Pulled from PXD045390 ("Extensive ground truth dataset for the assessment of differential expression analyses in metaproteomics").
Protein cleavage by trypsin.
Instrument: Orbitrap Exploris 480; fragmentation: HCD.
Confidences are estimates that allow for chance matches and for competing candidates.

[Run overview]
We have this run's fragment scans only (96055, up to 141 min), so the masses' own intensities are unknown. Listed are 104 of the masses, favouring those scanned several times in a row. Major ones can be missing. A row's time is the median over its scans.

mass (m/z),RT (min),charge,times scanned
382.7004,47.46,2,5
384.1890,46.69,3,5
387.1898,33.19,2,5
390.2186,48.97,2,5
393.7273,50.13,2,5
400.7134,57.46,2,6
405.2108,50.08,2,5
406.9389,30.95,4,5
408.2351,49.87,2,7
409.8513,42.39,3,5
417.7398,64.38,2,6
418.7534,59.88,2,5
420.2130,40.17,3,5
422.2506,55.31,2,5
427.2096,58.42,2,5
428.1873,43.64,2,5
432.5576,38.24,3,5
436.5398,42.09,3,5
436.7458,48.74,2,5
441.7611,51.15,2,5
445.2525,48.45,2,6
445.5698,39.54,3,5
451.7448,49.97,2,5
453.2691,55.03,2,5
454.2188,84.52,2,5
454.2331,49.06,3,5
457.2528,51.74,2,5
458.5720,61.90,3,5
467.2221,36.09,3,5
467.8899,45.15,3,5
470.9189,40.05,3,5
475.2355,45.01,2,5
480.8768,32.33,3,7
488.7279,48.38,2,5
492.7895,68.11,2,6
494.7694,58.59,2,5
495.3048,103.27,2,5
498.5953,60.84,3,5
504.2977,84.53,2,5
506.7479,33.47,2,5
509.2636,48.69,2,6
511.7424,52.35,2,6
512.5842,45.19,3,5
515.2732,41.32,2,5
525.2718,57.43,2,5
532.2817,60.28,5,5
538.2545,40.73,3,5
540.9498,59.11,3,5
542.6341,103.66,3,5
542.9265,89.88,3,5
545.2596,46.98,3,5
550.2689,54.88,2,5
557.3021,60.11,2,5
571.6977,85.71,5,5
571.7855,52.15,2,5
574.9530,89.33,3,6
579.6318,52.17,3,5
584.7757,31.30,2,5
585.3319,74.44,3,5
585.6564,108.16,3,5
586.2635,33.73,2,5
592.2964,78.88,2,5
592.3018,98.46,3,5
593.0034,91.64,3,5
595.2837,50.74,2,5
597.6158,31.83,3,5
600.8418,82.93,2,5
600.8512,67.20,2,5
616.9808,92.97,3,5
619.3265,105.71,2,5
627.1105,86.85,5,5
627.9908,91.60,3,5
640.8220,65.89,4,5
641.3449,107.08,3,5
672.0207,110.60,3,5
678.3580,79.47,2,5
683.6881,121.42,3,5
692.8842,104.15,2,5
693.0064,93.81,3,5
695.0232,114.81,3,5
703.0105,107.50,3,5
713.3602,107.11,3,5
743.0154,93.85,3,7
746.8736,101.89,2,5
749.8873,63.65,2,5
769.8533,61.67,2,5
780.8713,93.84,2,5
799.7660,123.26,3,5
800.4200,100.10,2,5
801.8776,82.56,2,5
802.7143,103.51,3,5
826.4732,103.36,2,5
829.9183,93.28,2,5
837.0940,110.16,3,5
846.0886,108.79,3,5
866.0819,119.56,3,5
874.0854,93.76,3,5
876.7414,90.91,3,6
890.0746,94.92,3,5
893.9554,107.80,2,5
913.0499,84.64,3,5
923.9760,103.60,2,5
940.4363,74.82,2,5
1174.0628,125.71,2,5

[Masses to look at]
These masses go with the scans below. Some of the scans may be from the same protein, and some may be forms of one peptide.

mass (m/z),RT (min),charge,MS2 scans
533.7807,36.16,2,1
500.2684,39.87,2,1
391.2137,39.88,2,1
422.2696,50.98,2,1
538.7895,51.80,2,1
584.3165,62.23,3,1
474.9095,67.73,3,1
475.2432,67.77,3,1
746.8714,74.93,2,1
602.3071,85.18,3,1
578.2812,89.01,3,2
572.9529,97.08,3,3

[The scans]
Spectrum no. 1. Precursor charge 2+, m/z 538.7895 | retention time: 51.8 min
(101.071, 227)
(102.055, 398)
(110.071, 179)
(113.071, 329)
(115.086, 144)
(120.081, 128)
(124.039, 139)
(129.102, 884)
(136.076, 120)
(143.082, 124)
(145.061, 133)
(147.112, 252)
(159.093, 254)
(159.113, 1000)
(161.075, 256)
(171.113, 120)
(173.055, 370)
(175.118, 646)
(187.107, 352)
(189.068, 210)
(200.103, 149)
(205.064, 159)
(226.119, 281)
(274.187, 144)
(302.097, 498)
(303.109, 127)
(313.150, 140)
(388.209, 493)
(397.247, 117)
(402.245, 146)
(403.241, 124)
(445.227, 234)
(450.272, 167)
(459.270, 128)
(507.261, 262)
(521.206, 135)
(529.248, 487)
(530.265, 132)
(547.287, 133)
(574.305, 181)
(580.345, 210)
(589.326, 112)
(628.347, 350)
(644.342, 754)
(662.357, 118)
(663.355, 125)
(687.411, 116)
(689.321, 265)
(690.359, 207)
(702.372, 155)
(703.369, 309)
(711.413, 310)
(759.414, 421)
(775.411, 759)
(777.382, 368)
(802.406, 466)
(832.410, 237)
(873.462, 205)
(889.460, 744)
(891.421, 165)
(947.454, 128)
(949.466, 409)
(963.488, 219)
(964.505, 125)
Candidate: IGSGVM[Oxidation]IGAGAK
Reliability: 90%
From: Serine acetyltransferase (cysE1, Q1MH66, Rhizobium johnstonii)
Ions assigned: y1-H2O at 129.102; y1 at 147.112; b2 at 171.113; y10-NH3²⁺ at 445.227; y7 at 663.355; b9 at 802.406; y10-NH3 at 889.460; y11 at 963.488

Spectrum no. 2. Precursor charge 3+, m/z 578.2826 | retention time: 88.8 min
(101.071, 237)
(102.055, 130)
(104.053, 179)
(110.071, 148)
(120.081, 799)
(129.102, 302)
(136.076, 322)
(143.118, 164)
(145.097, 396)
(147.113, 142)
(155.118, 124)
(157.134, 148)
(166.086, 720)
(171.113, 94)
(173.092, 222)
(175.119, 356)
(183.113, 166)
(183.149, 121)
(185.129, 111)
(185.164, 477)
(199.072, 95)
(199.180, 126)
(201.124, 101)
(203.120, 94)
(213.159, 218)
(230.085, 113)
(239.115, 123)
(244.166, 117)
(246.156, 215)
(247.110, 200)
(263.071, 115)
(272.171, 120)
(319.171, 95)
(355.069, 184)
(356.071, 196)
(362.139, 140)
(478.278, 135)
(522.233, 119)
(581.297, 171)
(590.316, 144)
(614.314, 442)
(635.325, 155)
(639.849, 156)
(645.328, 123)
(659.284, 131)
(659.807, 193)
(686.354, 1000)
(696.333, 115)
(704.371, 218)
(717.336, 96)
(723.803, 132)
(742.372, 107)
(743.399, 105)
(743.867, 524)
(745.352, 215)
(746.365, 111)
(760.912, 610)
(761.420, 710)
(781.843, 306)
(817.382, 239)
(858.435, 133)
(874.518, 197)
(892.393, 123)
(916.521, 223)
Candidate: VM[Oxidation]DPIWDSLREEAR
Reliability: 90%
From: Serine acetyltransferase (cysE1, Q1MH66, Rhizobium johnstonii)
Ions assigned: immonium E at 102.055; immonium M at 104.053; y1 at 175.119; b2-CH4SO at 183.113; y2 at 246.156; b2 at 247.110; b3 at 362.139; y11²⁺ at 686.354; y12²⁺ at 743.867; y13²⁺ at 817.382

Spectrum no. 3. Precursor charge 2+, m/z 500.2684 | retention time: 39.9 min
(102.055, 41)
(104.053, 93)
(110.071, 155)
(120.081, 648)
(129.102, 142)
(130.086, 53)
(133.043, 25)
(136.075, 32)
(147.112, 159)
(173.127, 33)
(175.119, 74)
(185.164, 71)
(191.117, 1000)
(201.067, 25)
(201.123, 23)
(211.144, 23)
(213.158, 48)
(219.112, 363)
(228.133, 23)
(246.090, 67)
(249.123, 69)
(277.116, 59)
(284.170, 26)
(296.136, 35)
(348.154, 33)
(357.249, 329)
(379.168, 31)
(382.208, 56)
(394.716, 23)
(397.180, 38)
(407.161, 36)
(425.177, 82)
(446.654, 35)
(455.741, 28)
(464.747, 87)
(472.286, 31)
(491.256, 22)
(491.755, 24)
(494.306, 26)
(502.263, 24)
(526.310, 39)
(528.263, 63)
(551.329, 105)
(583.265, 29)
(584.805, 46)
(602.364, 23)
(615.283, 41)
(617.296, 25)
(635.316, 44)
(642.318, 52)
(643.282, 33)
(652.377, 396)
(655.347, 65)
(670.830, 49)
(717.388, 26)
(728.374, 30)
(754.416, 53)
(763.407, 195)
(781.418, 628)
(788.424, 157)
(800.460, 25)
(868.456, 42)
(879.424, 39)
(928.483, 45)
Candidate: AFETGHPLK
Reliability: 99%
From: Serine acetyltransferase (cysE1, Q1MH66, Rhizobium johnstonii)
Ions assigned: immonium E at 102.055; immonium H at 110.071; immonium F at 120.081; y1-H2O at 129.102; y1-NH3 at 130.086; y1 at 147.112; a2 at 191.117; internal-PL at 211.144; b2 at 219.112; internal-FE-CO at 249.123; internal-FE at 277.116; internal-TGH at 296.136; b3 at 348.154; y3 at 357.249; y7-H2O²⁺ at 382.208; internal-ETGH at 425.177; y8-H2O²⁺ at 455.741; y8²⁺ at 464.747; prec-H2O²⁺ at 491.256; prec-NH3²⁺ at 491.755; y4 at 494.306; y5 at 551.329; a6 at 615.283; b6 at 643.282; y6 at 652.377; y7-H2O at 763.407; y7 at 781.418; y8 at 928.483
Likely interfering peptide: MNVEHTLR [z=2] - y1 at 175.119; b2 at 246.090; y4 at 526.310; y5 at 655.347; y6 at 754.416; y7 at 868.456

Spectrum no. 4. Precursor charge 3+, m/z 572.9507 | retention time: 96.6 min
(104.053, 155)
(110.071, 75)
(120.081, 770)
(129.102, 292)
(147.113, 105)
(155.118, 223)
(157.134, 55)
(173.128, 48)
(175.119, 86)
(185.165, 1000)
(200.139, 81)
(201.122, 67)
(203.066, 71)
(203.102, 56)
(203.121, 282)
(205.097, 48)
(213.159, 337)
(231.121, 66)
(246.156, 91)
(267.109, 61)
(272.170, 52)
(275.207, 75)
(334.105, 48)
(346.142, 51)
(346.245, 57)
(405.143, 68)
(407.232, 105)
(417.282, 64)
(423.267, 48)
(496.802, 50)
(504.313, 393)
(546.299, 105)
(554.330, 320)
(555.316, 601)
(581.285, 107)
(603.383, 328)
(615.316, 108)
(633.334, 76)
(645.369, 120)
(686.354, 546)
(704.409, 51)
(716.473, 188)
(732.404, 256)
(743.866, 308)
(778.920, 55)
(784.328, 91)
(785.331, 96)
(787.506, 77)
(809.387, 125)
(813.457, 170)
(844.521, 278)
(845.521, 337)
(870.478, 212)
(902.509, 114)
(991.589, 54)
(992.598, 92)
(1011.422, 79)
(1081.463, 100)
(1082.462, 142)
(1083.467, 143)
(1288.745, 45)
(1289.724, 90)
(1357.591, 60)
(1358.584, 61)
Against scan 2, this peptide measures about 16.00 Da lighter. The peaks in common include that scan's y1, y2, y11²⁺ and y12²⁺. Moved by the same mass, divided by the ion's charge: scan 2's b3 to 346.142, y13²⁺ to 809.387.
Candidate: VMDPIWDSLREEAR
Reliability: 90%
From: Serine acetyltransferase (cysE1, Q1MH66, Rhizobium johnstonii)
Ions assigned: immonium M at 104.053; y1 at 175.119; a2 at 203.121; y2 at 246.156; b3 at 346.142; y9²⁺ at 581.285; y11²⁺ at 686.354; y12²⁺ at 743.866; y13²⁺ at 809.387
Likely interfering peptide: VLSDMAIHEPEAFGALVSAAKK [z=4] - y1 at 147.113; b2 at 213.159; y2 at 275.207; y3 at 346.245; y4 at 417.282; y5 at 504.313; y6 at 603.383; y8 at 787.506; y9 at 844.521; y10 at 991.589

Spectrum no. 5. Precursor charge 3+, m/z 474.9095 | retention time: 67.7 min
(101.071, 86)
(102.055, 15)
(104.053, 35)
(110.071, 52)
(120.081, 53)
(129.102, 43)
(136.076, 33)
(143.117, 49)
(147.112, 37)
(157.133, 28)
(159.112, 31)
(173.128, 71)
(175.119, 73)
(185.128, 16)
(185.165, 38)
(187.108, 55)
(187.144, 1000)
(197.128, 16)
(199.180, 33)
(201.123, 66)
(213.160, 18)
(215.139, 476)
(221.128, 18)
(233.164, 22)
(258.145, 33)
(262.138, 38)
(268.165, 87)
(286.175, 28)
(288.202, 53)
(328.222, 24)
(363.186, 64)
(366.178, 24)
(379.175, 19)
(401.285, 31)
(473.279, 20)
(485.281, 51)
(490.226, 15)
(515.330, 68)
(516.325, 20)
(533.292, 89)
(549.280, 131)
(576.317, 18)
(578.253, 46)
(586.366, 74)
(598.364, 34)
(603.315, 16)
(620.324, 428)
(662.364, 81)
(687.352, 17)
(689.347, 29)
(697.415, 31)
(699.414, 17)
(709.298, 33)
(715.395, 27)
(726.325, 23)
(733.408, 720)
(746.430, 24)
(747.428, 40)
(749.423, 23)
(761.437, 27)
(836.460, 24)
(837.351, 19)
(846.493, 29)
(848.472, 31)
Candidate: LDHPDMQANLLR
Reliability: 90%
From: Serine acetyltransferase (cysE1, Q1MH66, Rhizobium johnstonii)
Ions assigned: immonium Q at 101.071; immonium M at 104.053; immonium H at 110.071; y1 at 175.119; a2 at 201.123; y2 at 288.202; b3 at 366.178; y3 at 401.285; y4 at 515.330; b5 at 578.253; y5 at 586.366; b6 at 709.298; b7 at 837.351
Likely interfering peptide: VSVIGIGM[Oxidation]R [z=2] - b2 at 187.108; b3 at 286.175; y3 at 379.175; y5 at 549.280; y6 at 662.364; y7 at 761.437

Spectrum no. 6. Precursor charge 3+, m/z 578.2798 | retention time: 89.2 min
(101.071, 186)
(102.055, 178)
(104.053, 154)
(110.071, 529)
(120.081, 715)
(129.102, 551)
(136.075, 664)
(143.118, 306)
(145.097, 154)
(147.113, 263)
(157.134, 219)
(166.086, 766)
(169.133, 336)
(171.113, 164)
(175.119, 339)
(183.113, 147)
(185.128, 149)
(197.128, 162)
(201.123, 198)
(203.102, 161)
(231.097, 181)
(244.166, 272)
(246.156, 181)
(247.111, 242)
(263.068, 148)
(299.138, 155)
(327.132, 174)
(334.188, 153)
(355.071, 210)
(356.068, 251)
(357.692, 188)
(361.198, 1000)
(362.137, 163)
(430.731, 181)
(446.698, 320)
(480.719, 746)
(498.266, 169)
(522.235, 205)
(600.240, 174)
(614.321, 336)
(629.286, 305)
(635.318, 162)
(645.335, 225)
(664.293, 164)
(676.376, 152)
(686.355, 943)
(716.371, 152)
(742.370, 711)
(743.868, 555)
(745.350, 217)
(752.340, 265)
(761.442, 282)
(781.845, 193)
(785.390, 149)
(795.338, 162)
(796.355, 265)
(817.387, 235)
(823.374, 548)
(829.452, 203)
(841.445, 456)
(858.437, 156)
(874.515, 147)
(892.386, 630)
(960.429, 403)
The same precursor as scan 2 and at about the same time. The peaks in common include that scan's b2, b3, y1, y2, y11²⁺, y12²⁺ and y13²⁺.
Candidate: VM[Oxidation]DPIWDSLREEAR
Reliability: 90%
From: Serine acetyltransferase (cysE1, Q1MH66, Rhizobium johnstonii)
Ions assigned: immonium E at 102.055; immonium M at 104.053; y1 at 175.119; b2-CH4SO at 183.113; y2 at 246.156; b2 at 247.111; b3 at 362.137; y7²⁺ at 430.731; y11²⁺ at 686.355; y12²⁺ at 743.868; y13-CH4SO²⁺ at 785.390; y13²⁺ at 817.387
Likely interfering peptide: DLERDIVPMMQEEK [z=3] - y1 at 147.113; b5 at 629.286; y5 at 664.293; b6 at 742.370; y6 at 795.338; b7 at 841.445; y7 at 892.386

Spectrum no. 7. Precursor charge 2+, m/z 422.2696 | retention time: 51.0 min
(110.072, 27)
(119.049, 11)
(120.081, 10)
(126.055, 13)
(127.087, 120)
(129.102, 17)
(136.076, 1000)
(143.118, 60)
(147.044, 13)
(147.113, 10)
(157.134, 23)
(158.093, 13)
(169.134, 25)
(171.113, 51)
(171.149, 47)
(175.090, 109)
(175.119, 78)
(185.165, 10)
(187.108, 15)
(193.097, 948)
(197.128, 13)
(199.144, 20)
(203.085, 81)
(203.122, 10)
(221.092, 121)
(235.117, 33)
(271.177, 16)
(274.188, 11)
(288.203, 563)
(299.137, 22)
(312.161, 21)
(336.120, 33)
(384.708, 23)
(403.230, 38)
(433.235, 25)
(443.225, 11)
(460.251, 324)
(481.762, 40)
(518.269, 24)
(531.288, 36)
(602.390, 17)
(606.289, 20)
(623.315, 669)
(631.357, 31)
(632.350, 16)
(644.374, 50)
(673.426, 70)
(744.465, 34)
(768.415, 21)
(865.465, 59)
Candidate: VAAGSVVLK
Reliability: 65%
From: Serine acetyltransferase (cysE1, Q1MH66, Rhizobium johnstonii), if the peptide is right
Ions assigned: y1-H2O at 129.102; a2 at 143.118; y1 at 147.113; b2 at 171.113; y6 at 602.390; y7 at 673.426; y8 at 744.465
Likely interfering peptide: VVIAGEVR [z=2] - y1 at 175.119; b2 at 199.144; y2 at 274.188; y3 at 403.230; y4 at 460.251; y5 at 531.288; y6 at 644.374

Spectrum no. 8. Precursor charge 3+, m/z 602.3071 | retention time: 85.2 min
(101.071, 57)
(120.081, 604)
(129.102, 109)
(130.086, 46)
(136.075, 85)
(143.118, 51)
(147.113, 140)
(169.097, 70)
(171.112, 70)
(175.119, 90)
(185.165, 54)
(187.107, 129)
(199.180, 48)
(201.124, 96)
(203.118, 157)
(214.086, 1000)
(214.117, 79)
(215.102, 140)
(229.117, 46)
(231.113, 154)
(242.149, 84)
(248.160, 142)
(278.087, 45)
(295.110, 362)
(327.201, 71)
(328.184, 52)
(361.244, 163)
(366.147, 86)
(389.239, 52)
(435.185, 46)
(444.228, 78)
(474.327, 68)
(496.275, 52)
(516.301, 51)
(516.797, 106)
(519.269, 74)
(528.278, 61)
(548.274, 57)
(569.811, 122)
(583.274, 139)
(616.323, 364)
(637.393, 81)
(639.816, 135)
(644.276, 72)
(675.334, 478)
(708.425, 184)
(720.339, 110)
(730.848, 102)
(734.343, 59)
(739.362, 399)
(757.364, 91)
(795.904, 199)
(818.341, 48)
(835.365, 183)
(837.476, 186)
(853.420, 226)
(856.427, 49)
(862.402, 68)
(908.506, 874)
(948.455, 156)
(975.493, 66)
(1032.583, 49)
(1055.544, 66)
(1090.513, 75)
Candidate: VDIQAIYDRDPAC[Carbamidomethyl]LR
Reliability: 99%
From: Serine acetyltransferase (cysE1, Q1MH66, Rhizobium johnstonii)
Ions assigned: immonium Q at 101.071; immonium Y at 136.075; y1 at 175.119; a2 at 187.107; b2 at 215.102; b3 at 328.184; y7²⁺ at 444.228; y4 at 519.269; y9²⁺ at 583.274; y5 at 616.323; y10²⁺ at 639.816; y11²⁺ at 675.334; y12-NH3²⁺ at 730.848; y12²⁺ at 739.362; y13²⁺ at 795.904; y14²⁺ at 853.420
Likely interfering peptide: FM[Oxidation]AEAYILTK [z=2] - y1 at 147.113; y2 at 248.160; b2 at 295.110; y3 at 361.244; b3 at 366.147; y4 at 474.327; y5 at 637.393; y6 at 708.425; y8 at 908.506; y9 at 1055.544

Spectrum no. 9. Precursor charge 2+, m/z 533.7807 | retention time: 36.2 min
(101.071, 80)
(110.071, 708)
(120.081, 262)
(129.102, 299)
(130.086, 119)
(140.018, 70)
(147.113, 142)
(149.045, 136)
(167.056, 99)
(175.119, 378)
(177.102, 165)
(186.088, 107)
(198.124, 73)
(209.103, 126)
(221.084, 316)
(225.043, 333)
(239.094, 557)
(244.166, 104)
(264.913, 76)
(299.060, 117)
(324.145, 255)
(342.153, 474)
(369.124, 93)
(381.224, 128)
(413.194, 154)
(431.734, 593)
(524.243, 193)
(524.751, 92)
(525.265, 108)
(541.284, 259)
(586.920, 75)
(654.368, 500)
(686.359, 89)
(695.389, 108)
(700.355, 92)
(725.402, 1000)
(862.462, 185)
Candidate: GFHALQTHR
Reliability: 99%
From: Serine acetyltransferase (cysE1, Q1MH66, Rhizobium johnstonii)
Ions assigned: immonium Q at 101.071; immonium H at 110.071; immonium F at 120.081; y1 at 175.119; a2 at 177.102; internal-HA at 209.103; b3-H2O at 324.145; b3 at 342.153; b4 at 413.194; y7²⁺ at 431.734; prec-NH3²⁺ at 525.265; y4 at 541.284; y5 at 654.368; y6 at 725.402; y7 at 862.462

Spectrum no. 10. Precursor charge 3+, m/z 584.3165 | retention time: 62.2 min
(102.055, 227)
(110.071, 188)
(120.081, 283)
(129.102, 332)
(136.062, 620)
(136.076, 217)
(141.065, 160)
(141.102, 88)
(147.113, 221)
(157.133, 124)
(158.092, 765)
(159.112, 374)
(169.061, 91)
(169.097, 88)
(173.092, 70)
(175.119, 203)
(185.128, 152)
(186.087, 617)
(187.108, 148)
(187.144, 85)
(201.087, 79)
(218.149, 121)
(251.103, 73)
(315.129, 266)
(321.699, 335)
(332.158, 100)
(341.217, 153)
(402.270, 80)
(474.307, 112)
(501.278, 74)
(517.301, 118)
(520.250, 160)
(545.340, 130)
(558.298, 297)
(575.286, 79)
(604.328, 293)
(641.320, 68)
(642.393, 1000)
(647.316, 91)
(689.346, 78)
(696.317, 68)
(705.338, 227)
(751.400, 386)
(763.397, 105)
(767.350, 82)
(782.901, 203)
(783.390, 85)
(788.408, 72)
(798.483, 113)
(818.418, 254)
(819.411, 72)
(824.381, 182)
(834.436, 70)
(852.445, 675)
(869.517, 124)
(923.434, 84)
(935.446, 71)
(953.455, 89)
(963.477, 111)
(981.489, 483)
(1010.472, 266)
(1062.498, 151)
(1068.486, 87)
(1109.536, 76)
Candidate: SVPTHC[Carbamidomethyl]TVAGVPATVVR
Reliability: 99%
From: a variant or close relative of Serine acetyltransferase (cysE1, Q1MH66, Rhizobium johnstonii)
Ions assigned: immonium H at 110.071; y1-NH3 at 158.092; a2 at 159.112; b2-H2O at 169.097; y1 at 175.119; b2 at 187.108; y6²⁺ at 321.699; y4 at 474.307; y5 at 545.340; y6 at 642.393; internal-PTHC[Carbamidomethyl]TV at 696.317; y8 at 798.483; y9 at 869.517; b9-H2O at 935.446; b9 at 953.455; b10 at 1010.472; b11 at 1109.536

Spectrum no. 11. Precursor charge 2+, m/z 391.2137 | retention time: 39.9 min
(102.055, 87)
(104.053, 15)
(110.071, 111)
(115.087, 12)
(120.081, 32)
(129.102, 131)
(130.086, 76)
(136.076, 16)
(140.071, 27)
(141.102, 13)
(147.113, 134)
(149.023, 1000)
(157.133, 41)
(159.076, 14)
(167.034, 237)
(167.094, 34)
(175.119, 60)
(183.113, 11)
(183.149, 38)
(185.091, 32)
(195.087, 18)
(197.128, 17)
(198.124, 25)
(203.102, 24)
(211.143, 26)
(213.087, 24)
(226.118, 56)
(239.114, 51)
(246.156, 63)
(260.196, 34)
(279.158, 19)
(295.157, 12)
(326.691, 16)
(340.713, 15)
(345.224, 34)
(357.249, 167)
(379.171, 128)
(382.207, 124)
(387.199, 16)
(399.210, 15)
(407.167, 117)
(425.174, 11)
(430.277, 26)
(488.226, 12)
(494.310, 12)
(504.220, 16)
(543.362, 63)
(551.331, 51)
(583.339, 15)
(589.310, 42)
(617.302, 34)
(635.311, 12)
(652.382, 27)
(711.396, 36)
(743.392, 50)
Relative to scan 3, this peptide measures about 218.11 Da lighter. Shared peaks include that scan's y1, y3, y4, y5 and y6. Shifted by that mass: scan 3's b6 to 425.174 (b4 here).
Candidate: ETGHPLK
Reliability: 99%
From: Serine acetyltransferase (cysE1, Q1MH66, Rhizobium johnstonii)
Ions assigned: a1 at 102.055; immonium H at 110.071; y1-H2O at 129.102; y1-NH3 at 130.086; y1 at 147.113; a2 at 203.102; b2-H2O at 213.087; y2 at 260.196; y6²⁺ at 326.691; y3 at 357.249; prec-H2O²⁺ at 382.207; b4-H2O at 407.167; b4 at 425.174; y4 at 494.310; b5-H2O at 504.220; y5 at 551.331; b6-H2O at 617.302; b6 at 635.311; y6 at 652.382

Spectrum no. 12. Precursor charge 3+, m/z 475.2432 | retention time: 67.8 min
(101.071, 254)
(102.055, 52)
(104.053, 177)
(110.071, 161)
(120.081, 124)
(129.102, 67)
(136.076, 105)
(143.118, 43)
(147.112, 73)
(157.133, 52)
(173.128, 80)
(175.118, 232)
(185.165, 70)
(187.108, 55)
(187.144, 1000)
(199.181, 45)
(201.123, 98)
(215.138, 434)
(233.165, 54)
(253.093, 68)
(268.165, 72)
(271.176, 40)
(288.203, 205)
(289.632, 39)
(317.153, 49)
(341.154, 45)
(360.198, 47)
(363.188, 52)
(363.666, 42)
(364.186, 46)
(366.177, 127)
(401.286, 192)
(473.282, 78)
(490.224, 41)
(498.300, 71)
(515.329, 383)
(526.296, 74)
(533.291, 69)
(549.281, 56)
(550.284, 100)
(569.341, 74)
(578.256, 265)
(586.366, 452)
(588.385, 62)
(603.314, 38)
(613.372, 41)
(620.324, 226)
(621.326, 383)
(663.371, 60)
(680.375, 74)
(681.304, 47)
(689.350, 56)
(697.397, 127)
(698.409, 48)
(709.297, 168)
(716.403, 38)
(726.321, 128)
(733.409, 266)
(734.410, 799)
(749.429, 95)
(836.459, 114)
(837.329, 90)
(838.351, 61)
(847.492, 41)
Candidate: LDHPDMQANLLR as its M+1 isotope
Reliability: 99%
From: Serine acetyltransferase (cysE1, Q1MH66, Rhizobium johnstonii)
Ions assigned: immonium Q at 101.071; immonium M at 104.053; immonium H at 110.071; y1 at 175.118; a2 at 201.123; y2-NH3 at 271.176; y2 at 288.203; b5²⁺ at 289.632; b3 at 366.177; y3 at 401.286; y4-NH3 at 498.300; y4 at 515.329; y5-NH3 at 569.341; b5 at 578.256; y5 at 586.366; a6 at 681.304; y6-NH3 at 697.397; b6 at 709.297

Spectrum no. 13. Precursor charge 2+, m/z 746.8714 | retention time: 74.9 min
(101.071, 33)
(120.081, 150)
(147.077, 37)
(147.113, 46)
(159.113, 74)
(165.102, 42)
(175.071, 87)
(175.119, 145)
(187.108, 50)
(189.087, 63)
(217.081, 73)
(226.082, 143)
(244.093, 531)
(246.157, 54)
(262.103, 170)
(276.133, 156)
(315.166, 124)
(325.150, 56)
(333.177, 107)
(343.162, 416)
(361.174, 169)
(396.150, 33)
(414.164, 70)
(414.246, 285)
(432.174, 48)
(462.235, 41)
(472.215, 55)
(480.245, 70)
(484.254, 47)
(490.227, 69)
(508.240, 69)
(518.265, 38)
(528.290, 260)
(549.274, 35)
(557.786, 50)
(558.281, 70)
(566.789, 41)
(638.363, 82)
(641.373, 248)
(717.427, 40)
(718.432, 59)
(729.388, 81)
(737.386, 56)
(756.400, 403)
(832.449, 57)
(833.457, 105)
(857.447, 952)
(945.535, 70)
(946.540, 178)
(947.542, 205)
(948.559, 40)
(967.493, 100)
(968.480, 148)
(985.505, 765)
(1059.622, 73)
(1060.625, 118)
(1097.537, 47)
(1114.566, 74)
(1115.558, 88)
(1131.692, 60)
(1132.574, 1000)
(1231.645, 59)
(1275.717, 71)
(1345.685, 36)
Candidate: SSSVFQTDINPAAR
Reliability: 99%
From: Serine acetyltransferase (cysE1, Q1MH66, Rhizobium johnstonii)
Ions assigned: immonium Q at 101.071; immonium F at 120.081; a2 at 147.077; internal-SV-CO at 159.113; b2 at 175.071; y1 at 175.119; internal-SV at 187.108; b3-H2O at 244.093; y2 at 246.157; b3 at 262.103; internal-FQ at 276.133; a4 at 333.177; b4-H2O at 343.162; b4 at 361.174; y4 at 414.246; internal-SVFQ at 462.235; a5 at 480.245; y9-H2O²⁺ at 484.254; b5-H2O at 490.227; b5 at 508.240; y5 at 528.290; y10-H2O²⁺ at 557.786; y10-NH3²⁺ at 558.281; y10²⁺ at 566.789; y6 at 641.373; y7 at 756.400; y8 at 857.447; y9-H2O at 967.493; y9-NH3 at 968.480; y9 at 985.505; y10-H2O at 1114.566; y10 at 1132.574; y11 at 1231.645
Likely interfering peptide: SEGSAILDAIRTEK [z=2] - y1 at 147.113; b2 at 217.081; b5 at 432.174; y6 at 717.427; y7 at 832.449; y8 at 945.535

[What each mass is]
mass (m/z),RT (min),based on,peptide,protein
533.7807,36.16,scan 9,GFHALQTHR,cysE1
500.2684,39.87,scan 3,AFETGHPLK,cysE1
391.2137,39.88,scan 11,ETGHPLK,cysE1
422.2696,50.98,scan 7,VAAGSVVLK (uncertain),"cysE1, if the peptide is right"
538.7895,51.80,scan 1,IGSGVM[Oxidation]IGAGAK,cysE1
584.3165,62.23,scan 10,SVPTHC[Carbamidomethyl]TVAGVPATVVR,a variant or close relative of cysE1
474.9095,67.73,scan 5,LDHPDMQANLLR,cysE1
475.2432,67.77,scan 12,LDHPDMQANLLR as its M+1 isotope,cysE1
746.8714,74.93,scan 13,SSSVFQTDINPAAR,cysE1
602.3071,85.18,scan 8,VDIQAIYDRDPAC[Carbamidomethyl]LR,cysE1
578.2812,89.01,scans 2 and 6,VM[Oxidation]DPIWDSLREEAR,cysE1
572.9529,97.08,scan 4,VMDPIWDSLREEAR,cysE1

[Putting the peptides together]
- Scans 1, 2, 3, 4, 5, 6, 8, 9, 10, 11, 12 and 13: 9 peptides of Serine acetyltransferase (cysE1, Q1MH66, Rhizobium johnstonii) or of its close relatives. Scan 7 may belong here too.